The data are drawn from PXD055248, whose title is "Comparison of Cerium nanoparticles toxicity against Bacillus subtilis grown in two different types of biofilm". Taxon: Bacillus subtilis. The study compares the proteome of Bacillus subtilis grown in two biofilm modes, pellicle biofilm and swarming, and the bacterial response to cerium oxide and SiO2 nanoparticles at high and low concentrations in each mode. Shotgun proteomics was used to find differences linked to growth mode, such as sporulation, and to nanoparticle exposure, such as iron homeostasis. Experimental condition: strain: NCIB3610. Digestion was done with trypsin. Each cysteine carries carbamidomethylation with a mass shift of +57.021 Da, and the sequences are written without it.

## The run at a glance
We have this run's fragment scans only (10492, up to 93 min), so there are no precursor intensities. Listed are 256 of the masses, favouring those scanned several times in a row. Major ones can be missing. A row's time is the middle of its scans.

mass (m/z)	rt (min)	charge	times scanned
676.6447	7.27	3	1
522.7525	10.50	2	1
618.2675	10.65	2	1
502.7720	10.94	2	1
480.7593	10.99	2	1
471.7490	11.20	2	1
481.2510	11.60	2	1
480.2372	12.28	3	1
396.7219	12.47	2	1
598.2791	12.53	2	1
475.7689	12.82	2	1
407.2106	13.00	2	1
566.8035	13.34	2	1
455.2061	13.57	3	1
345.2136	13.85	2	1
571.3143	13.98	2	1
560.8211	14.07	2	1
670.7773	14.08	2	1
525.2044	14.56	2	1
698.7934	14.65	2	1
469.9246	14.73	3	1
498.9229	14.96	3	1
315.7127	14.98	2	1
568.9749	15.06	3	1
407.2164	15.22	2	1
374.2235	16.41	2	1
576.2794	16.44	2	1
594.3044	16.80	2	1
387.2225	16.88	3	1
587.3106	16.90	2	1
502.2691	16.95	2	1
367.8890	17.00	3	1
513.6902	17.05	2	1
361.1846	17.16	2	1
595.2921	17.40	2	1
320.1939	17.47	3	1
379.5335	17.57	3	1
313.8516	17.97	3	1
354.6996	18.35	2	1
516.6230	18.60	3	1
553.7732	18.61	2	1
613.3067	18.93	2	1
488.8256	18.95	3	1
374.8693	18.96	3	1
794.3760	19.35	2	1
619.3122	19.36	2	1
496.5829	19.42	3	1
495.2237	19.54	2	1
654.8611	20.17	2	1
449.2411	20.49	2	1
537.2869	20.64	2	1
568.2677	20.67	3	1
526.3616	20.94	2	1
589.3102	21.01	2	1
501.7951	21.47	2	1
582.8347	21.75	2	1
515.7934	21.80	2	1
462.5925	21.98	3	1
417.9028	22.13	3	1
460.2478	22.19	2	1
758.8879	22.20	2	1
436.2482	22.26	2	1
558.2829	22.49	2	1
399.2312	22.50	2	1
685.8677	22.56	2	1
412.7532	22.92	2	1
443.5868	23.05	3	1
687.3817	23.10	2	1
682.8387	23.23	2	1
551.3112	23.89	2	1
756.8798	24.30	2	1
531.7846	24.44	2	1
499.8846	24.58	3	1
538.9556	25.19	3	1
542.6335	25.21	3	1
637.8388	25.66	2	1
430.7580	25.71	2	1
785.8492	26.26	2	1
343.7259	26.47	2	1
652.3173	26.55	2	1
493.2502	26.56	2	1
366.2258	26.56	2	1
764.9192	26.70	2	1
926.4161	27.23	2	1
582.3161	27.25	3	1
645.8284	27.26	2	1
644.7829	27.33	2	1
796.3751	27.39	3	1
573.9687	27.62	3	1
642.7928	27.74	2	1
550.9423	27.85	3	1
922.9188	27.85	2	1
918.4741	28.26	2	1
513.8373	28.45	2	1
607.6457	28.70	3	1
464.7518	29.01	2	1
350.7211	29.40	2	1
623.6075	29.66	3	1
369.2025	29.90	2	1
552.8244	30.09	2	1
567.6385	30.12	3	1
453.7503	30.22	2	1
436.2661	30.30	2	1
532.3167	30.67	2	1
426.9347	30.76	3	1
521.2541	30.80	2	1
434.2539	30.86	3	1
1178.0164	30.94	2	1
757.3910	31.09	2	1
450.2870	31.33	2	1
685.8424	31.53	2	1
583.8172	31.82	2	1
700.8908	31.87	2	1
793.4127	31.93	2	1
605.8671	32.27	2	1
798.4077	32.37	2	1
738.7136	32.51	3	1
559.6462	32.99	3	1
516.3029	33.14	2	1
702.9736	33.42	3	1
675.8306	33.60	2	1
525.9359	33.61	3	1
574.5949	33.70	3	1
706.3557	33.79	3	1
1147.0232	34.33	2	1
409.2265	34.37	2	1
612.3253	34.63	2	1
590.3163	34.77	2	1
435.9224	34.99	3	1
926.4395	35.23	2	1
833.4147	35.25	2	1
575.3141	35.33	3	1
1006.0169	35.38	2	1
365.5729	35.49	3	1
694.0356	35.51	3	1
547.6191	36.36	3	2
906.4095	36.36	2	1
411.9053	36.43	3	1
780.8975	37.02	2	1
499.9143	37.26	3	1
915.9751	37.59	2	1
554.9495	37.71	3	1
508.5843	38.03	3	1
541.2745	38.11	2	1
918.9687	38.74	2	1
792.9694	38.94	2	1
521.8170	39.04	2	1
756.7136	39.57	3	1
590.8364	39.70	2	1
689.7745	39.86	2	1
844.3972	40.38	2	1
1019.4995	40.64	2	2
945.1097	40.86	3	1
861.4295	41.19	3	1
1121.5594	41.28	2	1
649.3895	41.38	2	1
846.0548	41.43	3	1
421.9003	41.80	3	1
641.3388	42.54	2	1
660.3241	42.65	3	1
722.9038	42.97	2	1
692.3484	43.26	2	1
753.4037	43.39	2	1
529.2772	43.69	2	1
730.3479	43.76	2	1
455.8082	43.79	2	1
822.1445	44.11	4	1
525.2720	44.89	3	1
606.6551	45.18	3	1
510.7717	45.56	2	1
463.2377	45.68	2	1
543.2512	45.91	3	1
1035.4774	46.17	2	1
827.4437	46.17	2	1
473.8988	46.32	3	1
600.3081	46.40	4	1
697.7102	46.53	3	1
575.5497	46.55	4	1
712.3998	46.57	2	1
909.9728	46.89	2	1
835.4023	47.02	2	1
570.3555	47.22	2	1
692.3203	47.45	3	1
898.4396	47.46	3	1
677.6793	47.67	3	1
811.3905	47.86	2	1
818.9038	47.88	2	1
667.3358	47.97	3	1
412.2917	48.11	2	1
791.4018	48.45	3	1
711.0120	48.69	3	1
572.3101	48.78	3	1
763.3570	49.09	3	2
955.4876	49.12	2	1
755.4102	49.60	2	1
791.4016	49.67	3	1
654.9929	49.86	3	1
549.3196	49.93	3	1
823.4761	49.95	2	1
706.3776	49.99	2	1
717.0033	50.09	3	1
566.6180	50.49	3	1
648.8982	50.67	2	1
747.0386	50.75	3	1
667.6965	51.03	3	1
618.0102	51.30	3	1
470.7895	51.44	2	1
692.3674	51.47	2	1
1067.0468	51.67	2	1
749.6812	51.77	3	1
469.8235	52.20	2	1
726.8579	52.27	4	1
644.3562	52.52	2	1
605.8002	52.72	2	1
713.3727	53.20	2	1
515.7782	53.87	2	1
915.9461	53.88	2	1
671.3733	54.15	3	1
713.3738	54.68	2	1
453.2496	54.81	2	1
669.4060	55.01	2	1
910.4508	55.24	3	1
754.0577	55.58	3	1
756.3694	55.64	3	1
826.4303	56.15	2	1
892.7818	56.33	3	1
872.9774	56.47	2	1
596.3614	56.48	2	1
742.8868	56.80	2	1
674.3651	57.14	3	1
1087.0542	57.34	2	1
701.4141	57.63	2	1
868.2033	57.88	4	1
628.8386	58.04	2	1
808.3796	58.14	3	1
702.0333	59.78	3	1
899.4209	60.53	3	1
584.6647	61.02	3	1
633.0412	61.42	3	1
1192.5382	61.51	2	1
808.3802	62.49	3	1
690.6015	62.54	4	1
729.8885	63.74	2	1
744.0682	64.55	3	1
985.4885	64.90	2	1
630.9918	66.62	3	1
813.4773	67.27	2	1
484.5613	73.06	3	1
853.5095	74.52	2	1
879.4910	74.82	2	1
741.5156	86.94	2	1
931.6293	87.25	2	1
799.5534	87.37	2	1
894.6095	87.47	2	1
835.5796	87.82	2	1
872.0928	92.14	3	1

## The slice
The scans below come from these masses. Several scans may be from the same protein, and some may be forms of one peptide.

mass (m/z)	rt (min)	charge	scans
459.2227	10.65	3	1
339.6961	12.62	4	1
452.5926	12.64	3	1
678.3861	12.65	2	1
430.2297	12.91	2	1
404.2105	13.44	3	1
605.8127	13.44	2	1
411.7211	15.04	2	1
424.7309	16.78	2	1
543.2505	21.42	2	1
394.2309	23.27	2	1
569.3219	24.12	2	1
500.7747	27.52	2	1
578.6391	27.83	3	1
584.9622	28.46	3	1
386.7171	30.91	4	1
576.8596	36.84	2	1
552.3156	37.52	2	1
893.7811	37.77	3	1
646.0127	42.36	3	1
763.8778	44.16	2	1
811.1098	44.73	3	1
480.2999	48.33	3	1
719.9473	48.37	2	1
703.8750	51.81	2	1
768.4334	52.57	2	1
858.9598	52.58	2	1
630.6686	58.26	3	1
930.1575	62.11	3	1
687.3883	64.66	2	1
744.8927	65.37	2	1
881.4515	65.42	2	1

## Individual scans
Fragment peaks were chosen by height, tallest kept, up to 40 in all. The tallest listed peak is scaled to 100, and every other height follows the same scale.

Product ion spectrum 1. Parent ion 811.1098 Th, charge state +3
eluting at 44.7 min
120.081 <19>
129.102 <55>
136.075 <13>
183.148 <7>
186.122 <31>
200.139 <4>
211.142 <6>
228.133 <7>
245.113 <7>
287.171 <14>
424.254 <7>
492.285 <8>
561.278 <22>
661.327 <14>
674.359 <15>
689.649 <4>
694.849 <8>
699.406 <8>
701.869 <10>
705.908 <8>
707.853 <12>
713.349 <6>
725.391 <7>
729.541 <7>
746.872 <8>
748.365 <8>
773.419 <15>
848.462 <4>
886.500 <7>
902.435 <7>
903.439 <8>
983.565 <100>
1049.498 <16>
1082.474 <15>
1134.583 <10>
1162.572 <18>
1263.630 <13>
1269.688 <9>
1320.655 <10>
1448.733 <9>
Peptide call: LREFDSPGFITGKPLVLGGSQGR
Estimated probability: 99%
Runners-up: -
Explained peaks: y6 at 561.28 | y7 at 674.36 | y8 at 773.42 | y9 at 886.50 | y10 at 983.57 | y10^2 at 492.29 | b5 at 661.33 | b6 at 748.37 | b8 at 902.44 | b9 at 1049.50 | b10 at 1162.57 | b11 at 1263.63 | b12 at 1320.66 | b13 at 1448.73 | a10 at 1134.58 | int(PL-28) at 183.15 | int(GK) at 186.12 | int(PL) at 211.14 | int(LGG) at 228.13 | int(TGK) at 287.17 | imm F at 120.08 | b8+i at 903.44

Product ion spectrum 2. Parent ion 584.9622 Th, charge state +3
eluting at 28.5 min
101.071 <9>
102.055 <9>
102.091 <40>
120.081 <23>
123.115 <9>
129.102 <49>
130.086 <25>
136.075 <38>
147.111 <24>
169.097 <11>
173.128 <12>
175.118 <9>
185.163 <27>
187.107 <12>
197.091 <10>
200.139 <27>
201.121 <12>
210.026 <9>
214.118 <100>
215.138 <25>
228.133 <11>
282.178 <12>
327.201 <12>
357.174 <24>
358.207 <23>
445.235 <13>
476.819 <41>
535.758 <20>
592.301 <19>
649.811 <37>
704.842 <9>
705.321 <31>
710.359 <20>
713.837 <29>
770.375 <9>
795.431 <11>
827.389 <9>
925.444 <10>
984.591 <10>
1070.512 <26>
Peptide call: VNIQDLSCLHQSPNK
Estimated probability: 99%
Runners-up: -
Explained peaks: y1 at 147.11 | y3 at 358.21 | y4 at 445.24 | y6 at 710.36 | y9 at 1070.51 | y9^2 at 535.76 | y10^2 at 592.30 | y11^2 at 649.81 | y12^2 at 713.84 | y13^2 at 770.38 | y14^2 at 827.39 | b2 at 214.12 | b3 at 327.20 | y1-18 at 129.10 | y1-17 at 130.09 | y12-18^2 at 704.84 | y12-17^2 at 705.32 | b2-17 at 197.09 | int(LS-28) at 173.13 | int(NI-28) at 200.14 | int(LS) at 201.12 | int(NI) at 228.13 | int(IQD) at 357.17 | imm Q at 101.07

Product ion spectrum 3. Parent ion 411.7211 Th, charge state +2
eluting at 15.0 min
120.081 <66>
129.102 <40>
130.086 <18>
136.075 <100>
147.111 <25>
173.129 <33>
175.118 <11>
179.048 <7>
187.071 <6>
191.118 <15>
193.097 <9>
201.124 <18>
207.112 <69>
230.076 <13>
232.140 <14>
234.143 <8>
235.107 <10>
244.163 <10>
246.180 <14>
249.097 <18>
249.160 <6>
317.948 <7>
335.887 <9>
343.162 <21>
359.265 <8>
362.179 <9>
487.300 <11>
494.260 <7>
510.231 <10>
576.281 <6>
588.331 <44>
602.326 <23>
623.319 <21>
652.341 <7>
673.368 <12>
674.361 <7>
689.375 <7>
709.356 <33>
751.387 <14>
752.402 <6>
Peptide call: AYNDIVK
Estimated probability: 98%
Runners-up: -
Explained peaks: y1 at 147.11 | y2 at 246.18 | y3 at 359.27 | y5 at 588.33 | y6 at 751.39 | b2 at 235.11 | y1-18 at 129.10 | y1-17 at 130.09 | a2 at 207.11 | int(NDI) at 343.16 | imm Y at 136.08

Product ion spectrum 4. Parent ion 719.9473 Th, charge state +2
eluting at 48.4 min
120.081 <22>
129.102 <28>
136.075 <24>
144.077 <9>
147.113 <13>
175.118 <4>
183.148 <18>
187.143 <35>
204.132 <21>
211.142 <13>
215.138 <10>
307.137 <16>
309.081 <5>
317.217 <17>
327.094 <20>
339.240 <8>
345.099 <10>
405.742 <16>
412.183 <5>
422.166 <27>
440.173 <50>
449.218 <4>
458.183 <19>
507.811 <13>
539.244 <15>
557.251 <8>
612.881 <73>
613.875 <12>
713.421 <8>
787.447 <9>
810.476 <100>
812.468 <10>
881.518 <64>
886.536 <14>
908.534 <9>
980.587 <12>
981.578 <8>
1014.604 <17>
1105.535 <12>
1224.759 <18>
Peptide call: TLPIKVEEIVLGK
Estimated probability: 99%
Runners-up: -
Explained peaks: y1 at 147.11 | y2 at 204.13 | y3 at 317.22 | y7 at 787.45 | y8 at 886.54 | y9 at 1014.60 | y9^2 at 507.81 | y11 at 1224.76 | y11^2 at 612.88 | b2 at 215.14 | y1-18 at 129.10 | a2 at 187.14 | int(PIK) at 339.24

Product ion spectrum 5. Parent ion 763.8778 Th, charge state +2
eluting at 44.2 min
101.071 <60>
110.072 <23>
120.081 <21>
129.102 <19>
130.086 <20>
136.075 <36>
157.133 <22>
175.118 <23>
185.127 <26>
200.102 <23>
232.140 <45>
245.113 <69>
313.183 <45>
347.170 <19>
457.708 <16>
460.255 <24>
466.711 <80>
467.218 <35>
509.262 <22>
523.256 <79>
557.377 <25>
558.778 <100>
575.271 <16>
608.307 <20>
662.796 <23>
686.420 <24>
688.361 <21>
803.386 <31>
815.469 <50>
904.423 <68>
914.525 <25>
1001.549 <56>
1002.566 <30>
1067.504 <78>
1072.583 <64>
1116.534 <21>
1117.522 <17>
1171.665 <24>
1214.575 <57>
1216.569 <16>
Peptide call: IAQFYTDLN[+0.9840]IDGR
Estimated probability: 95%
Runners-up: -
Explained peaks: y1 at 175.12 | y2 at 232.14 | y3 at 347.17 | y5 at 575.27 | y6 at 688.36 | y7 at 803.39 | y8 at 904.42 | y10 at 1214.58 | b2 at 185.13 | b3 at 313.18 | b4 at 460.26 | b9 at 1067.50 | a2 at 157.13 | imm Q at 101.07 | imm F at 120.08 | imm Y at 136.08

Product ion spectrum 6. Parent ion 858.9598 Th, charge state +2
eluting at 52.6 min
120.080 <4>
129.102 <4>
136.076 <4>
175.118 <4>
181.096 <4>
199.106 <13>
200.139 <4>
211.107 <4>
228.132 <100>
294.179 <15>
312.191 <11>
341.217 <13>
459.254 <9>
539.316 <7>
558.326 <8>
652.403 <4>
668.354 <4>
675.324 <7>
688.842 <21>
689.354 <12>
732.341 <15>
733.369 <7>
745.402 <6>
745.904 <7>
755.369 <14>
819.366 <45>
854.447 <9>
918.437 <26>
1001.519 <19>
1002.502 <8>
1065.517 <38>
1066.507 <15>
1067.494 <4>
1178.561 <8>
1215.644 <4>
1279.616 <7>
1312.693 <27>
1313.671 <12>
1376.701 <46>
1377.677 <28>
Peptide call: INIPTIFVSGGPM[+15.9949]AAGR
Estimated probability: 99%
Runners-up: -
Explained peaks: y1 at 175.12 | y7 at 675.32 | y8 at 732.34 | y9 at 819.37 | y10 at 918.44 | y11 at 1065.52 | y13 at 1279.62 | y14 at 1376.70 | y14^2 at 688.84 | y15^2 at 745.40 | b2 at 228.13 | b3 at 341.22 | b5 at 539.32 | b6 at 652.40 | y10-64 at 854.45 | y13-64 at 1215.64 | y14-64 at 1312.69 | b2-17 at 211.11 | a2 at 200.14 | int(PT-18) at 181.10 | int(PT) at 199.11 | int(IPT-18) at 294.18 | int(IPT) at 312.19 | int(PTIF) at 459.25 | int(PTIFV) at 558.33 | imm F at 120.08 | y15^2+i at 745.90

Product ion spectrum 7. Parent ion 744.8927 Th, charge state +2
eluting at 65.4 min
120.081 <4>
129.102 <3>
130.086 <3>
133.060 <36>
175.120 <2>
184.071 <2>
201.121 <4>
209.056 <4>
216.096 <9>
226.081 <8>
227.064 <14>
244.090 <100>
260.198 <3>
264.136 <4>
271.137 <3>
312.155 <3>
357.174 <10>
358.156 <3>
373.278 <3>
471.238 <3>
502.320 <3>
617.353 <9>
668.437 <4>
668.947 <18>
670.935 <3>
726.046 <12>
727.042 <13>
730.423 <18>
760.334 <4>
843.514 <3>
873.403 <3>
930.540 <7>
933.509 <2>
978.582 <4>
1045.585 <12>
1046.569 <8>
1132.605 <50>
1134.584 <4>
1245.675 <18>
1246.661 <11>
Peptide call: DQISDSILDEILK
Estimated probability: 99%
Runners-up: -
Explained peaks: y2 at 260.20 | y3 at 373.28 | y4 at 502.32 | y5 at 617.35 | y6 at 730.42 | y7 at 843.51 | y8 at 930.54 | y9 at 1045.59 | y10 at 1132.61 | y11 at 1245.68 | b2 at 244.09 | b3 at 357.17 | y1-18 at 129.10 | y1-17 at 130.09 | b2-18 at 226.08 | b2-17 at 227.06 | a2 at 216.10 | int(IS) at 201.12 | int(LDE) at 358.16 | int(ILDE) at 471.24

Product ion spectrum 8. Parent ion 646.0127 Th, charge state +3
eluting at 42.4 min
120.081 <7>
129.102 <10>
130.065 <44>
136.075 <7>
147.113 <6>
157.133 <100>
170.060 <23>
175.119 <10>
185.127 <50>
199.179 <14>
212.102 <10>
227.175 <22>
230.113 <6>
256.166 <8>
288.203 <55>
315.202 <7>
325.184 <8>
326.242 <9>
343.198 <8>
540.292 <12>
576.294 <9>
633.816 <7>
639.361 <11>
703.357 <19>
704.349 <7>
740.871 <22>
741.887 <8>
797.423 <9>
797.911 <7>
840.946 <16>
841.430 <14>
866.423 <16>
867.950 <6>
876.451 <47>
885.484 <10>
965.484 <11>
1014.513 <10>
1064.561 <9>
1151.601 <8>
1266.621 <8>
Peptide call: AIASITLDHEFVVHDIR
Estimated probability: 99%
Runners-up: -
Explained peaks: y1 at 175.12 | y2 at 288.20 | y4 at 540.29 | y5 at 639.36 | y7 at 885.48 | y9 at 1151.60 | y9^2 at 576.29 | y10 at 1266.62 | y10^2 at 633.82 | y12^2 at 740.87 | y13^2 at 797.42 | y14^2 at 840.95 | y15^2 at 876.45 | b2 at 185.13 | b3 at 256.17 | b4 at 343.20 | y15-17^2 at 867.95 | b4-18 at 325.18 | a2 at 157.13 | a4 at 315.20 | imm F at 120.08

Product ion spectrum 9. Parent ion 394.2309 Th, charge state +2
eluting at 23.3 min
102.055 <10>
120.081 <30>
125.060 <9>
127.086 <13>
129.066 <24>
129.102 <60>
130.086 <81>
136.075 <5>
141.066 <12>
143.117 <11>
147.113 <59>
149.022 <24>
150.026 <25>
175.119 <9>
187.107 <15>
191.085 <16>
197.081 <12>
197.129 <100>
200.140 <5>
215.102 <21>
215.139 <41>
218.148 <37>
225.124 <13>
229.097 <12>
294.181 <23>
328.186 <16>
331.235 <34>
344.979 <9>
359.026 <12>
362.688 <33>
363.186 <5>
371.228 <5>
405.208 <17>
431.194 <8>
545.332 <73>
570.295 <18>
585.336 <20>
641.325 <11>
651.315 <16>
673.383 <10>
Peptide call: ELGVEIK
Estimated probability: 90%
Runners-up: -
Explained peaks: y1 at 147.11 | y5 at 545.33 | y1-18 at 129.10 | y1-17 at 130.09 | y3-18 at 371.23 | b2-18 at 225.12 | a1 at 102.06 | a2 at 215.14

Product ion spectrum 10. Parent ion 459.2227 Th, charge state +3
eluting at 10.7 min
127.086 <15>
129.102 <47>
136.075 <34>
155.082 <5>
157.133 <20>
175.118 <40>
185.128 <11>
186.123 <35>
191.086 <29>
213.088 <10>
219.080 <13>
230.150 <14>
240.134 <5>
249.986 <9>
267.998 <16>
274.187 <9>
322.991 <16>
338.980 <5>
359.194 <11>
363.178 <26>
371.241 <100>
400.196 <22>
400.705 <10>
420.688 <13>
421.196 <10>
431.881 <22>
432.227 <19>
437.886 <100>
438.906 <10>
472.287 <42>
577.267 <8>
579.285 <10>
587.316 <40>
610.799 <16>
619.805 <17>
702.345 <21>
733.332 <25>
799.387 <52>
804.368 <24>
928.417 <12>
Peptide call: M[+15.9949]ATKEPDDTPVR
Estimated probability: 99%
Runners-up: -
Explained peaks: y1 at 175.12 | y2 at 274.19 | y3 at 371.24 | y3^2 at 186.12 | y4 at 472.29 | y5 at 587.32 | y6 at 702.35 | y7 at 799.39 | y7^2 at 400.20 | y10^2 at 579.29 | b2 at 219.08 | b5 at 577.27 | b2-64 at 155.08 | a2 at 191.09 | p-64^3 at 437.89 | int(PD) at 213.09 | int(TK) at 230.15 | int(TKE) at 359.19

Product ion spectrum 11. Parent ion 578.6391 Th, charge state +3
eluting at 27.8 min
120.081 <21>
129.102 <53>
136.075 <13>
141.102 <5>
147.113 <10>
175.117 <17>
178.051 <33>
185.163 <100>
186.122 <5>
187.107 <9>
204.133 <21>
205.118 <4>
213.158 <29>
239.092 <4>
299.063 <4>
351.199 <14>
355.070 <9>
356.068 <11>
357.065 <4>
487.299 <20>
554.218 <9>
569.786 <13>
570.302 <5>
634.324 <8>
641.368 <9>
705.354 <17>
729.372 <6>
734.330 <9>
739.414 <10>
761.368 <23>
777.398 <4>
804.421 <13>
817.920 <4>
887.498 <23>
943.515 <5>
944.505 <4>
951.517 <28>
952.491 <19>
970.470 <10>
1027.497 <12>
Peptide call: VIDGNNGLFVAM[+15.9949]PSKR
Estimated probability: 90%
Runners-up: -
Explained peaks: y1 at 175.12 | y4 at 487.30 | y5 at 634.32 | y6 at 705.35 | y7 at 804.42 | y8 at 951.52 | y14^2 at 761.37 | y15^2 at 817.92 | b2 at 213.16 | y6-64 at 641.37 | y8-64 at 887.50 | y14-64^2 at 729.37 | a2 at 185.16 | imm F at 120.08

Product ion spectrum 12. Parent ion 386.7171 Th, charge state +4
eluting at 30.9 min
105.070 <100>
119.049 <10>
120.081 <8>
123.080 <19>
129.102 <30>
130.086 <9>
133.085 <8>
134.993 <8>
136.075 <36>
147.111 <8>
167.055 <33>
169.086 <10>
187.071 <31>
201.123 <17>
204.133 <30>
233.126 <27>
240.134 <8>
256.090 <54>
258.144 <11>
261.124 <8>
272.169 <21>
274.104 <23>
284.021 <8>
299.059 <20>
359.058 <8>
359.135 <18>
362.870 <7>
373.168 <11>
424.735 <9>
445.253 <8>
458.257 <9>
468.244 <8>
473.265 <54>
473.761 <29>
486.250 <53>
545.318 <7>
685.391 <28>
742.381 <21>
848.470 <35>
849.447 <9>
Peptide call: KEDILPYLRPDGK
Estimated probability: 99%
Runners-up: -
Explained peaks: y1 at 147.11 | y2 at 204.13 | y6 at 685.39 | y7 at 848.47 | y7^2 at 424.74 | y8^2 at 473.27 | b2 at 258.14 | b3 at 373.17 | b4 at 486.25 | y1-18 at 129.10 | y1-17 at 130.09 | b2-18 at 240.13 | b4-18 at 468.24 | a4 at 458.26 | int(PYLRPD) at 742.38 | imm Y at 136.08

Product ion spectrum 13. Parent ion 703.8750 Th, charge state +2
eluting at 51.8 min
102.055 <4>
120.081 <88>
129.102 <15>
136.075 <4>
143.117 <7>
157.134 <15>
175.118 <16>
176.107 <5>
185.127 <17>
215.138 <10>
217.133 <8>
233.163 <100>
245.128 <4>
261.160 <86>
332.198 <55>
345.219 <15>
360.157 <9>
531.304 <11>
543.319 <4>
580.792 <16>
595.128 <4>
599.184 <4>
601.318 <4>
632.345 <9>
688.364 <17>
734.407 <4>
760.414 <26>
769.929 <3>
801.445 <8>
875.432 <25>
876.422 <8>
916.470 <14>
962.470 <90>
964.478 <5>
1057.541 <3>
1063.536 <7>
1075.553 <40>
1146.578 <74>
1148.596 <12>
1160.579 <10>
Peptide call: FLALSDQTWGLR
Estimated probability: 99%
Runners-up: -
Explained peaks: y1 at 175.12 | y3 at 345.22 | y4 at 531.30 | y5 at 632.35 | y6 at 760.41 | y7 at 875.43 | y8 at 962.47 | y9 at 1075.55 | y10 at 1146.58 | b2 at 261.16 | b3 at 332.20 | y9-18 at 1057.54 | a2 at 233.16 | int(LA-28) at 157.13 | int(LA) at 185.13 | imm F at 120.08

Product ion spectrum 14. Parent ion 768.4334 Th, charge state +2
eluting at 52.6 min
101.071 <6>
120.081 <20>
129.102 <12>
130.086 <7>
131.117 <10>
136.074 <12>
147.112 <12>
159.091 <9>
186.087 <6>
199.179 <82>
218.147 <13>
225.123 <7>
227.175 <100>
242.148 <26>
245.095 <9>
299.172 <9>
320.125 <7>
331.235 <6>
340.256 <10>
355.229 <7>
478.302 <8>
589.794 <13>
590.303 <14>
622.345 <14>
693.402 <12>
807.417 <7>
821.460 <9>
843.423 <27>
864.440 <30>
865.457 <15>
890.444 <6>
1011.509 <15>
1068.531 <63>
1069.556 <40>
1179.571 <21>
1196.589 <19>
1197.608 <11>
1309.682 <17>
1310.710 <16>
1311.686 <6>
Peptide call: IIIQGFGNAGSFLAK
Estimated probability: 99%
Runners-up: -
Explained peaks: y1 at 147.11 | y2 at 218.15 | y3 at 331.24 | y4 at 478.30 | y6 at 622.35 | y7 at 693.40 | y8 at 807.42 | y9 at 864.44 | y10 at 1011.51 | y11 at 1068.53 | y12 at 1196.59 | y13 at 1309.68 | b2 at 227.18 | b3 at 340.26 | y1-18 at 129.10 | y1-17 at 130.09 | y12-17 at 1179.57 | y12-18^2 at 589.79 | y12-17^2 at 590.30 | a2 at 199.18 | int(QG) at 186.09 | int(IQ) at 242.15 | int(IIQ) at 355.23 | imm Q at 101.07 | imm F at 120.08

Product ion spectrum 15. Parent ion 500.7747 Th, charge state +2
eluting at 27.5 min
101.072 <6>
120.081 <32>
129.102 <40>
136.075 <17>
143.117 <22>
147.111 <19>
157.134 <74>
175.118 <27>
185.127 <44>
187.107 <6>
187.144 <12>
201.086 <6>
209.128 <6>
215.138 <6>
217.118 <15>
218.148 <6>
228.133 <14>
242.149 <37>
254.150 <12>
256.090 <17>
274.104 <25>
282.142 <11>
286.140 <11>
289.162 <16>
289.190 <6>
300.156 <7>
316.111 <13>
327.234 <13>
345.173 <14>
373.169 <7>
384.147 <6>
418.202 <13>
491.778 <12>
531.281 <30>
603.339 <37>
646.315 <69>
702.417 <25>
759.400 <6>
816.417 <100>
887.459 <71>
Peptide call: IAGIDLENR
Estimated probability: 99%
Runners-up: -
Explained peaks: y1 at 175.12 | y2 at 289.16 | y3 at 418.20 | y4 at 531.28 | y5 at 646.32 | y6 at 759.40 | y7 at 816.42 | y8 at 887.46 | b2 at 185.13 | b3 at 242.15 | a2 at 157.13 | int(GID) at 286.14

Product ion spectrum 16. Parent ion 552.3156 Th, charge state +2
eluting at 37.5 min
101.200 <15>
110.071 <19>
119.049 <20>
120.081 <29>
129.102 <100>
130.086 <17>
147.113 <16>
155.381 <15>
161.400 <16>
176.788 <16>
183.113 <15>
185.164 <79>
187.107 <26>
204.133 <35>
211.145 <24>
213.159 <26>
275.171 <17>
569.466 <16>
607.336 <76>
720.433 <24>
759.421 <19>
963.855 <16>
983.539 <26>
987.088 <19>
Peptide call: unassigned

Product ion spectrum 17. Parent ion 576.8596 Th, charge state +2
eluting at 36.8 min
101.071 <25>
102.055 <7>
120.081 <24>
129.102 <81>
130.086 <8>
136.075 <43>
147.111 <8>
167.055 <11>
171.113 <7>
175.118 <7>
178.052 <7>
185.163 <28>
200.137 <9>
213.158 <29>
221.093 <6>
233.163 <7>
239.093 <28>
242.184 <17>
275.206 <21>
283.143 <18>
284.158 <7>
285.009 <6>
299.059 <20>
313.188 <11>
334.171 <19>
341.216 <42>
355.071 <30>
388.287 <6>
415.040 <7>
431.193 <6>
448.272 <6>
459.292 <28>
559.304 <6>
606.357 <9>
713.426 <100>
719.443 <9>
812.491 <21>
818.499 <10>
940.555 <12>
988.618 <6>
Peptide call: VLQVPVTAGIR
Estimated probability: 90%
Runners-up: -
Explained peaks: y1 at 175.12 | y7 at 713.43 | y8 at 812.49 | y9 at 940.56 | b2 at 213.16 | b3 at 341.22 | b7-18 at 719.44 | a2 at 185.16 | imm Q at 101.07

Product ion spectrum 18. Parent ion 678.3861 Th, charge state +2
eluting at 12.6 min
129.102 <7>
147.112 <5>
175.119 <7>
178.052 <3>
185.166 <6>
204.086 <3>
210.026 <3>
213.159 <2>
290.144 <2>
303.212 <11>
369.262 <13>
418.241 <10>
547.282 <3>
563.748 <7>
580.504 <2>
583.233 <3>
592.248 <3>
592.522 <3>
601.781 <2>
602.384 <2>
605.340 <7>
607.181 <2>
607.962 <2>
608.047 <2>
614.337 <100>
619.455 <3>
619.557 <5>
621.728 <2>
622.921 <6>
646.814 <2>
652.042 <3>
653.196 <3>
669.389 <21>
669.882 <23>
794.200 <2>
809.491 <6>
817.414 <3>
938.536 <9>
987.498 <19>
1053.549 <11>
Peptide call: VIRPLTEEDRK
Estimated probability: 99%
Runners-up: -
Explained peaks: y1 at 147.11 | y2 at 303.21 | y3 at 418.24 | y4 at 547.28 | y8 at 987.50 | b2 at 213.16 | b3 at 369.26 | b7 at 809.49 | b8 at 938.54 | b9 at 1053.55 | b10^2 at 605.34 | y1-18 at 129.10 | a2 at 185.17 | p-18^2 at 669.39 | p-17^2 at 669.88

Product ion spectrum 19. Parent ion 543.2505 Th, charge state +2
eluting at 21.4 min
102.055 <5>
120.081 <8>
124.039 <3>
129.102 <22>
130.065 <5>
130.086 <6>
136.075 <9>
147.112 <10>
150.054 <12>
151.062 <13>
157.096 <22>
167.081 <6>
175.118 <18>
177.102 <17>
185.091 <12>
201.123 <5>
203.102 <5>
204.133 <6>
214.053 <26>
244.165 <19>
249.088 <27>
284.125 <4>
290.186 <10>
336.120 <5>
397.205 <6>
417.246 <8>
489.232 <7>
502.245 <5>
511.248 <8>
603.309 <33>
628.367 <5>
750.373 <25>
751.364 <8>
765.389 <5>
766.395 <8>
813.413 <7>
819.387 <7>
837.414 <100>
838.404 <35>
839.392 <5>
Peptide call: TM[+15.9949]SFGELER
Estimated probability: 99%
Runners-up: -
Explained peaks: y1 at 175.12 | y3 at 417.25 | y5 at 603.31 | y6 at 750.37 | y7 at 837.41 | b2 at 249.09 | b3 at 336.12 | y7-18 at 819.39 | b2-64 at 185.09 | p-64^2 at 511.25 | imm E at 102.06 | imm F at 120.08

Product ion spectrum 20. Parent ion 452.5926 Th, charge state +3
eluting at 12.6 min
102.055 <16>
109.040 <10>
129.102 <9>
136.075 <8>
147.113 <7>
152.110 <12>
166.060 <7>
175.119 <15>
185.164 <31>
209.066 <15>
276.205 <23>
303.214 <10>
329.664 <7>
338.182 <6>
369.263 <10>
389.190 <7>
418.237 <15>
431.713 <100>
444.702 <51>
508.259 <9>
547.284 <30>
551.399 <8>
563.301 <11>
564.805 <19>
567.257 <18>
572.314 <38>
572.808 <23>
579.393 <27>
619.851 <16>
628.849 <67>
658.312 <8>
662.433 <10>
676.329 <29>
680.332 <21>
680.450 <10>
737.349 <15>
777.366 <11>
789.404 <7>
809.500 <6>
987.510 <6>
Same neutral mass as scan 18, at another charge and at about the same time. Recurring here: scan 18's b3, b7, y1, y2, y3, y4 and y8.
Peptide call: VIRPLTEEDRK
Estimated probability: 99%
Runners-up: -
Explained peaks: y1 at 147.11 | y2 at 303.21 | y2^2 at 152.11 | y3 at 418.24 | y4 at 547.28 | y5 at 676.33 | y6 at 777.37 | y6^2 at 389.19 | y8 at 987.51 | y9^2 at 572.31 | y10^2 at 628.85 | b3 at 369.26 | b5 at 579.39 | b6 at 680.45 | b7 at 809.50 | y1-18 at 129.10 | y5-18 at 658.31 | y5-18^2 at 329.66 | y9-18^2 at 563.30 | y10-18^2 at 619.85 | b6-18 at 662.43 | a2 at 185.16 | a5 at 551.40 | imm E at 102.06

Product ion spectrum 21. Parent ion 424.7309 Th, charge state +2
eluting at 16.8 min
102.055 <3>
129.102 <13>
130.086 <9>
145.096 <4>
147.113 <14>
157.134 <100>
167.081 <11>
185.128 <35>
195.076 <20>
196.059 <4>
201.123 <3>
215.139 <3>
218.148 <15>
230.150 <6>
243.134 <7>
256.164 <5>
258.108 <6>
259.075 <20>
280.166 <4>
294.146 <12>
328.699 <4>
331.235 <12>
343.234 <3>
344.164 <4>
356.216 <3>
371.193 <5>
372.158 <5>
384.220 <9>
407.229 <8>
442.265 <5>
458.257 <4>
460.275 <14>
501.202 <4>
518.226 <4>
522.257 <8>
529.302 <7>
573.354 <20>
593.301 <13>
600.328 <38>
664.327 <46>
Peptide call: ALAADLM[+15.9949]K
Estimated probability: 99%
Runners-up: -
Explained peaks: y1 at 147.11 | y2 at 294.15 | y3 at 407.23 | y4 at 522.26 | y5 at 593.30 | y6 at 664.33 | b2 at 185.13 | b3 at 256.16 | y1-18 at 129.10 | y1-17 at 130.09 | y2-64 at 230.15 | y3-64 at 343.23 | y4-64 at 458.26 | y6-64 at 600.33 | a2 at 157.13 | int(AAD) at 258.11 | int(LAAD) at 371.19

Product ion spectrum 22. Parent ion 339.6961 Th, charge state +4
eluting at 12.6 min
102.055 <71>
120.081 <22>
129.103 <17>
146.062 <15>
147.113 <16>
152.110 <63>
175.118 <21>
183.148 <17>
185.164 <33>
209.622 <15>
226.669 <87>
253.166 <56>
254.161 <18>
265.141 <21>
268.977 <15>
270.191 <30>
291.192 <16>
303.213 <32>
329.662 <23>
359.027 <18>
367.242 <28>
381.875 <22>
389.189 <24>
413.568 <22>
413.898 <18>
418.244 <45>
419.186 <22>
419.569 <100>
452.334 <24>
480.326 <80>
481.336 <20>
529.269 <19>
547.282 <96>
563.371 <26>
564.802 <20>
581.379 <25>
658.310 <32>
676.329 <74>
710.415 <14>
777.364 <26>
The same neutral mass as scan 20, at another charge and at about the same time. Shared peaks include that scan's y1, y2, y2^2, y3, y4, y5, y6 and y6^2.
Peptide call: VIRPLTEEDRK
Estimated probability: 99%
Runners-up: -
Explained peaks: y1 at 147.11 | y2 at 303.21 | y2^2 at 152.11 | y3 at 418.24 | y3^2 at 209.62 | y4 at 547.28 | y5 at 676.33 | y6 at 777.36 | y6^2 at 389.19 | y9^3 at 381.88 | y10^3 at 419.57 | y1-18 at 129.10 | y4-18 at 529.27 | y4-18^2 at 265.14 | y5-18 at 658.31 | y5-18^2 at 329.66 | a2 at 185.16 | int(RP) at 254.16 | int(IR) at 270.19 | int(IRP) at 367.24 | int(IRPL) at 480.33 | imm E at 102.06

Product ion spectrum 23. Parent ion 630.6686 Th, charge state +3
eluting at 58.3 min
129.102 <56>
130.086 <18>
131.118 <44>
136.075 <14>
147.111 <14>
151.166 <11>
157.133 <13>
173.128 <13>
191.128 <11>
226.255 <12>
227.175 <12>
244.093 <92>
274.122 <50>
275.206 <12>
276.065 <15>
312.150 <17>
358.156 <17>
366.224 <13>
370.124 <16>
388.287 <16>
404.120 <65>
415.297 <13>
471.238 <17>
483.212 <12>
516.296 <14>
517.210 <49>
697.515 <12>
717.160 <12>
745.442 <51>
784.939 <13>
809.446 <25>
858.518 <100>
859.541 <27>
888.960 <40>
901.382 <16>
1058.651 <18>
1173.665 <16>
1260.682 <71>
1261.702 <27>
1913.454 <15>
Peptide call: ICDQISDSILDEILKK
Estimated probability: 99%
Runners-up: -
Explained peaks: y1 at 147.11 | y2 at 275.21 | y3 at 388.29 | y6 at 745.44 | y7 at 858.52 | y9 at 1058.65 | y10 at 1173.67 | y11 at 1260.68 | y15^2 at 888.96 | b2 at 274.12 | b4 at 517.21 | y1-18 at 129.10 | y1-17 at 130.09 | b8-18 at 901.38 | int(IL) at 227.18 | int(DQ) at 244.09 | int(CD) at 276.07 | int(LDE) at 358.16 | int(CDQ) at 404.12

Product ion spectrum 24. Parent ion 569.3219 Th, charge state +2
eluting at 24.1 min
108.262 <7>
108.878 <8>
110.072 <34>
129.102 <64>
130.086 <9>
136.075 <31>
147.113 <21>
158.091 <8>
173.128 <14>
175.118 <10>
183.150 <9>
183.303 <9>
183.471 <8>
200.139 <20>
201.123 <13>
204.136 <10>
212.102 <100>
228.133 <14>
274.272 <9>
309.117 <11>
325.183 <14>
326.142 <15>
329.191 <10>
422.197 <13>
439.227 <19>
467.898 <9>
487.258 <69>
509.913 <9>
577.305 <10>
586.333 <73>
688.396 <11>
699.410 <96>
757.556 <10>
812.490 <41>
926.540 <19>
Peptide call: NPNIIVGTPGR
Estimated probability: 99%
Runners-up: -
Explained peaks: y1 at 175.12 | y3 at 329.19 | y5 at 487.26 | y6 at 586.33 | y7 at 699.41 | y8 at 812.49 | y9 at 926.54 | b2 at 212.10 | b3 at 326.14 | b4 at 439.23 | y1-17 at 158.09 | b3-17 at 309.12 | b4-17 at 422.20 | int(NI-28) at 200.14 | int(NI) at 228.13 | int(PNI) at 325.18

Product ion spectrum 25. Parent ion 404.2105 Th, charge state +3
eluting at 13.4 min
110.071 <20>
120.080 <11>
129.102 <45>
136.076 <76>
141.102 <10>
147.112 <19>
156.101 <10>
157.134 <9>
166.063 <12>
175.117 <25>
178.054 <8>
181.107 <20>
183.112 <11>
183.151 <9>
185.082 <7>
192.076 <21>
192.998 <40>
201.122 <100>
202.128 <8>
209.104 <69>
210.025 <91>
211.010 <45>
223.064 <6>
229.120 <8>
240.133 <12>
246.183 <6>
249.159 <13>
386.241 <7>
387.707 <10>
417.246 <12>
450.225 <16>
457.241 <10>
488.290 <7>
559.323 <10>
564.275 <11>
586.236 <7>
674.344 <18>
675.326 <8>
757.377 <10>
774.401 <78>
Peptide call: DIAHPINSSTR
Estimated probability: 99%
Runners-up: -
Explained peaks: y1 at 175.12 | y4 at 450.23 | y5 at 564.28 | y7 at 774.40 | y7^2 at 387.71 | b2 at 229.12 | y7-17 at 757.38 | a2 at 201.12 | imm H at 110.07 | a2+i at 202.13

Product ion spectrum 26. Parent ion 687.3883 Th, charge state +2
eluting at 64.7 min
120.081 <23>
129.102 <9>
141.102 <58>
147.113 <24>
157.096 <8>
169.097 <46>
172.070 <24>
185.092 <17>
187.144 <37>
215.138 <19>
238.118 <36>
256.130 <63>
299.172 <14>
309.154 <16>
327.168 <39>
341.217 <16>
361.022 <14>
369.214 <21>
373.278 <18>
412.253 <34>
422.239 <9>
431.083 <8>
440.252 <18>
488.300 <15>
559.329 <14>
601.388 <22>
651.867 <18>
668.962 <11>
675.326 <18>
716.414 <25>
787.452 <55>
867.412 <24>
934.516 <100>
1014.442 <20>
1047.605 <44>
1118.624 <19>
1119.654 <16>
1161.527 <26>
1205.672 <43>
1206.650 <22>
Peptide call: APSALFADLDLLK
Estimated probability: 99%
Runners-up: -
Explained peaks: y1 at 147.11 | y3 at 373.28 | y4 at 488.30 | y5 at 601.39 | y6 at 716.41 | y7 at 787.45 | y8 at 934.52 | y9 at 1047.61 | y11 at 1205.67 | y12^2 at 651.87 | b2 at 169.10 | b3 at 256.13 | b4 at 327.17 | b5 at 440.25 | y1-18 at 129.10 | b3-18 at 238.12 | b4-18 at 309.15 | b5-18 at 422.24 | a2 at 141.10 | a4 at 299.17 | a5 at 412.25 | int(PS-28) at 157.10 | int(PS) at 185.09 | int(PSAL) at 369.21 | imm F at 120.08

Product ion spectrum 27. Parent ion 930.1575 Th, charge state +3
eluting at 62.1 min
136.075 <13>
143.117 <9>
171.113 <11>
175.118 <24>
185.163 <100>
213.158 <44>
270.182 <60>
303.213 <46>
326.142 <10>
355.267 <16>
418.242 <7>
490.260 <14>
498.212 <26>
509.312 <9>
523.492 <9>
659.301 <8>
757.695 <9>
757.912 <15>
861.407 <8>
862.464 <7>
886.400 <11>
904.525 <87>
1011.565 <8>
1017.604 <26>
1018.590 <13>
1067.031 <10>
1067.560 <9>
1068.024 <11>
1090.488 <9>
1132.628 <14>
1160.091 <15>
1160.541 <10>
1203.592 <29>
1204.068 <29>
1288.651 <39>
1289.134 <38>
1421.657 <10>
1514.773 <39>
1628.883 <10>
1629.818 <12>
Peptide call: VIGISDANGGLYNPDGLDIPYLLDKR
Estimated probability: 50%
Runners-up: VIGISDANGGLYNPDGIDIPYLLDKR, 50%
Leucine and isoleucine cannot be told apart here.
Explained peaks for the leading candidate: y1 at 175.12 | y2 at 303.21 | y3 at 418.24 | y7 at 904.53 | y8 at 1017.60 | y8^2 at 509.31 | y9 at 1132.63 | y13^2 at 757.91 | y14 at 1628.88 | y19^2 at 1067.03 | y21^2 at 1160.09 | y22^2 at 1203.59 | y24^2 at 1288.65 | b2 at 213.16 | b3 at 270.18 | a2 at 185.16 | int(IG-28) at 143.12 | int(IG) at 171.11 | imm Y at 136.08

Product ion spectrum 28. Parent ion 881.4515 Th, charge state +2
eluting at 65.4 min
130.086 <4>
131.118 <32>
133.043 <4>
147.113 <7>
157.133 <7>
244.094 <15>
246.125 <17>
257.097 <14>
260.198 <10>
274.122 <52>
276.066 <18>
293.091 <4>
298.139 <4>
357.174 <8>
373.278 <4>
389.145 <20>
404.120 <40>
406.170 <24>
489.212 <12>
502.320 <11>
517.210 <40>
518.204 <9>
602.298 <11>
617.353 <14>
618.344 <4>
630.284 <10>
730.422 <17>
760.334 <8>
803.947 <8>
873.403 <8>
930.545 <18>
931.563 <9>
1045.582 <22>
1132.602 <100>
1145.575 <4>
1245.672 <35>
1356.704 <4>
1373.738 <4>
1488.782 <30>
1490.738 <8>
Against scan 23, this peptide measures about 128.10 Da lighter. Recurring here: scan 23's b2, b4 and y1. Moved by the same mass: scan 23's y3 to 260.20 (y2 here), y6 to 617.35 (y5 here), y7 to 730.42 (y6 here), y9 to 930.55 (y8 here), y10 to 1045.58 (y9 here).
Peptide call: ICDQISDSILDEILK
Estimated probability: 99%
Runners-up: -
Explained peaks: y1 at 147.11 | y2 at 260.20 | y3 at 373.28 | y4 at 502.32 | y5 at 617.35 | y6 at 730.42 | y8 at 930.55 | y9 at 1045.58 | y10 at 1132.60 | y11 at 1245.67 | y12 at 1373.74 | y13 at 1488.78 | b2 at 274.12 | b3 at 389.15 | b4 at 517.21 | b5 at 630.28 | y1-17 at 130.09 | y12-17 at 1356.70 | a2 at 246.13 | a4 at 489.21 | int(DQ) at 244.09 | int(CD) at 276.07 | int(DQI) at 357.17 | int(CDQ) at 404.12 | imm C(cam) at 133.04

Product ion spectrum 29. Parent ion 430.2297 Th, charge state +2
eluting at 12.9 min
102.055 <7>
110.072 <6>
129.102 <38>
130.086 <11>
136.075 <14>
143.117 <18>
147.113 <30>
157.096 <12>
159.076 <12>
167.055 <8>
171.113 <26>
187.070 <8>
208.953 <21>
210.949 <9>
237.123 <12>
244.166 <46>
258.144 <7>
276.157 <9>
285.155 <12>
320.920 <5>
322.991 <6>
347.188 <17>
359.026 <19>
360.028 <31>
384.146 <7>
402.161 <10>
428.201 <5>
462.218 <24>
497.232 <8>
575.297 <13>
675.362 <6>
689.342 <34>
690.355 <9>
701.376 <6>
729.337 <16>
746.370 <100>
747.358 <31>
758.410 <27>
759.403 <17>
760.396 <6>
Peptide call: LGNLDAEK
Estimated probability: 99%
Runners-up: -
Explained peaks: y1 at 147.11 | y2 at 276.16 | y3 at 347.19 | y4 at 462.22 | y5 at 575.30 | y6 at 689.34 | y7 at 746.37 | b2 at 171.11 | b3 at 285.16 | y1-18 at 129.10 | y1-17 at 130.09 | y2-18 at 258.14 | y7-17 at 729.34 | a2 at 143.12 | int(DA-28) at 159.08 | int(DA) at 187.07 | imm E at 102.06

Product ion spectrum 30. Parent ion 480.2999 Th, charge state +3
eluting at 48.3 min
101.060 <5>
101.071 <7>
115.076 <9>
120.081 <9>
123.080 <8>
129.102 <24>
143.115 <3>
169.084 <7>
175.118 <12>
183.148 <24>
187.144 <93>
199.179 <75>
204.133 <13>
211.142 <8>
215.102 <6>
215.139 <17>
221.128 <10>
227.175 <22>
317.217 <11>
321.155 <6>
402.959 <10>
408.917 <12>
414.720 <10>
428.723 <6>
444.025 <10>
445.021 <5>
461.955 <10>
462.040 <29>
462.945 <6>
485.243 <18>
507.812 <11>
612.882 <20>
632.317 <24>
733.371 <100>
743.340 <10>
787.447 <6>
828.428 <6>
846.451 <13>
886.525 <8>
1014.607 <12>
The same neutral mass as scan 4, at another charge and at about the same time. Shared peaks include scan 4's b2, y2, y3, y7, y8, y9, y9^2 and y11^2.
Peptide call: TLPIKVEEIVLGK
Estimated probability: 99%
Runners-up: -
Explained peaks: y2 at 204.13 | y3 at 317.22 | y7 at 787.45 | y8 at 886.53 | y9 at 1014.61 | y9^2 at 507.81 | y11^2 at 612.88 | b2 at 215.14 | y1-18 at 129.10 | a2 at 187.14

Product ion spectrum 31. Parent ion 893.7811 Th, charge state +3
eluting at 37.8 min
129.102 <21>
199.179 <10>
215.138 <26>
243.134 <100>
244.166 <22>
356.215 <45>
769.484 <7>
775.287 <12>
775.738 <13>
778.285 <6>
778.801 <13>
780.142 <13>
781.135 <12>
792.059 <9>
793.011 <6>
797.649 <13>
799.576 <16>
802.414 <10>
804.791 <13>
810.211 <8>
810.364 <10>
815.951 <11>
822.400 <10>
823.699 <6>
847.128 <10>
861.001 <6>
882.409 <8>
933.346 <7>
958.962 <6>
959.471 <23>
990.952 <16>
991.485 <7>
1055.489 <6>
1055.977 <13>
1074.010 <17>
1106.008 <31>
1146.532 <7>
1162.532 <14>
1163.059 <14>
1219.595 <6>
Peptide call: LELLTEEQFNEM[+15.9949]VKPEDM[+15.9949]VKPK
Estimated probability: 90%
Runners-up: -
Explained peaks: y2 at 244.17 | y8 at 959.47 | y16^2 at 990.95 | y17^2 at 1055.49 | y18^2 at 1106.01 | y19^2 at 1162.53 | b2 at 243.13 | b3 at 356.22 | y1-18 at 129.10 | y16-64^2 at 958.96 | y18-64^2 at 1074.01 | a2 at 215.14

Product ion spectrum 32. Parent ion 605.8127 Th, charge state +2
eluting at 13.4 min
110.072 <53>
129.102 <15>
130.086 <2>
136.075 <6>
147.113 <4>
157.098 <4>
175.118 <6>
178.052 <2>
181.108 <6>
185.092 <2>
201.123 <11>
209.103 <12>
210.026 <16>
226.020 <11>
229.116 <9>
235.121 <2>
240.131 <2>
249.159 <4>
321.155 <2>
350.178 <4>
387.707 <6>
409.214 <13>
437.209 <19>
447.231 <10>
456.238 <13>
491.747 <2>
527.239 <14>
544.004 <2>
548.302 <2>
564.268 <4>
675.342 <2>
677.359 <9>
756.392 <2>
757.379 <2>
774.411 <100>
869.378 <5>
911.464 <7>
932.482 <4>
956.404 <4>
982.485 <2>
Same neutral mass as scan 25, in a different charge state and at about the same time. Recurring here: that scan's b2, y1, y5, y7 and y7^2.
Peptide call: DIAHPINSSTR
Estimated probability: 99%
Runners-up: -
Explained peaks: y1 at 175.12 | y5 at 564.27 | y6 at 677.36 | y7 at 774.41 | y7^2 at 387.71 | y8 at 911.46 | y8^2 at 456.24 | y9^2 at 491.75 | y10^2 at 548.30 | b2 at 229.12 | b4 at 437.21 | y7-18 at 756.39 | y7-17 at 757.38 | y8-18^2 at 447.23 | a2 at 201.12 | int(AH-28) at 181.11 | int(AH) at 209.10 | imm H at 110.07

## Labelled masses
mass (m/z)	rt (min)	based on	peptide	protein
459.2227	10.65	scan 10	M[+15.9949]ATKEPDDTPVR	cshA
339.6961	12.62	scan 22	VIRPLTEEDRK	ytoA
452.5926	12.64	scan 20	VIRPLTEEDRK	ytoA
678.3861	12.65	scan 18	VIRPLTEEDRK	ytoA
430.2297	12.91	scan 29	LGNLDAEK	fumC
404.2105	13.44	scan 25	DIAHPINSSTR	spoVG
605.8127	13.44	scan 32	DIAHPINSSTR	spoVG
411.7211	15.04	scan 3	AYNDIVK	fumC
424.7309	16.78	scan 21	ALAADLM[+15.9949]K	fumC
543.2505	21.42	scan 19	TM[+15.9949]SFGELER	rocG
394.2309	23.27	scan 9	ELGVEIK	fruA
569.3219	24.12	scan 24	NPNIIVGTPGR	cshA
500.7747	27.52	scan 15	IAGIDLENR	egsA
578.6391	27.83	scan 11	VIDGNNGLFVAM[+15.9949]PSKR	spoVG
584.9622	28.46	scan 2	VNIQDLSCLHQSPNK	ytoA
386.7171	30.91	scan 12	KEDILPYLRPDGK	metK
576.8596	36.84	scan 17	VLQVPVTAGIR	fruA
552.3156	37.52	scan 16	no label	-
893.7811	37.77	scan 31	LELLTEEQFNEM[+15.9949]VKPEDM[+15.9949]VKPK	fumC
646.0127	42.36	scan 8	AIASITLDHEFVVHDIR	spoVG
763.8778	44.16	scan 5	IAQFYTDLN[+0.9840]IDGR	rpoE
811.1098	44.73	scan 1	LREFDSPGFITGKPLVLGGSQGR	rocG
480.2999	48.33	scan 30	TLPIKVEEIVLGK	egsA
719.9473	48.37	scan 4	TLPIKVEEIVLGK	egsA
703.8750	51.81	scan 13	FLALSDQTWGLR	rpoE
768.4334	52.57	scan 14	IIIQGFGNAGSFLAK	rocG
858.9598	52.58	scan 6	INIPTIFVSGGPM[+15.9949]AAGR	ilvD
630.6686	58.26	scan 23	ICDQISDSILDEILKK	metK
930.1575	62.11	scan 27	VIGISDANGGLYNPDGLDIPYLLDKR (I or L uncertain)	rocG
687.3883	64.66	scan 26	APSALFADLDLLK	egsA
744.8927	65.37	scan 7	DQISDSILDEILK	metK
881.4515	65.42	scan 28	ICDQISDSILDEILK	metK

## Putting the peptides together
- Scans 1, 14, 19 and 27: 4 peptides of Catabolic NAD-specific glutamate dehydrogenase RocG (rocG, P39633). These scans cover residues 125-133, 174-196, 224-238 and 247-272 of its 424 residues.
- Scans 2, 18, 20 and 22: 2 peptides of Uncharacterized transferase YtoA (ytoA, O34696). These scans cover residues 55-69 and 139-149 of its 171 residues.
- Scans 3, 21, 29 and 31: 4 peptides of Fumarate hydratase class II (fumC, P07343). These scans cover residues 61-68, 175-181, 281-288 and 440-461 of its 462 residues.
- Scans 4, 15, 26 and 30: 3 peptides of Glycerol-1-phosphate dehydrogenase [NAD(P)+] (egsA, P94527). These scans cover residues 19-31, 60-68 and 165-177 of its 394 residues.
- Scans 5 and 13: 2 peptides of DNA-directed RNA polymerase subunit delta (rpoE, P12464). These scans cover residues 55-79 of its 173 residues.
- Scans 7, 12, 23 and 28: 4 peptides of S-adenosylmethionine synthase (metK, P54419). These scans cover residues 21-36 and 167-179 of its 400 residues.
- Scans 8, 11, 25 and 32: 3 peptides of Putative septation protein SpoVG (spoVG, A0A0D5D0V4). These scans cover residues 19-51 and 59-69 of its 97 residues.
- Scans 9 and 17: 2 peptides of PTS system fructose-specific EIIABC component (fruA, P71012). These scans cover residues 198-204 and 246-256 of its 635 residues.
- Scans 10 and 24: 2 peptides of DEAD-box ATP-dependent RNA helicase CshA (cshA, P96614). These scans cover residues 121-131 and 422-433 of its 494 residues.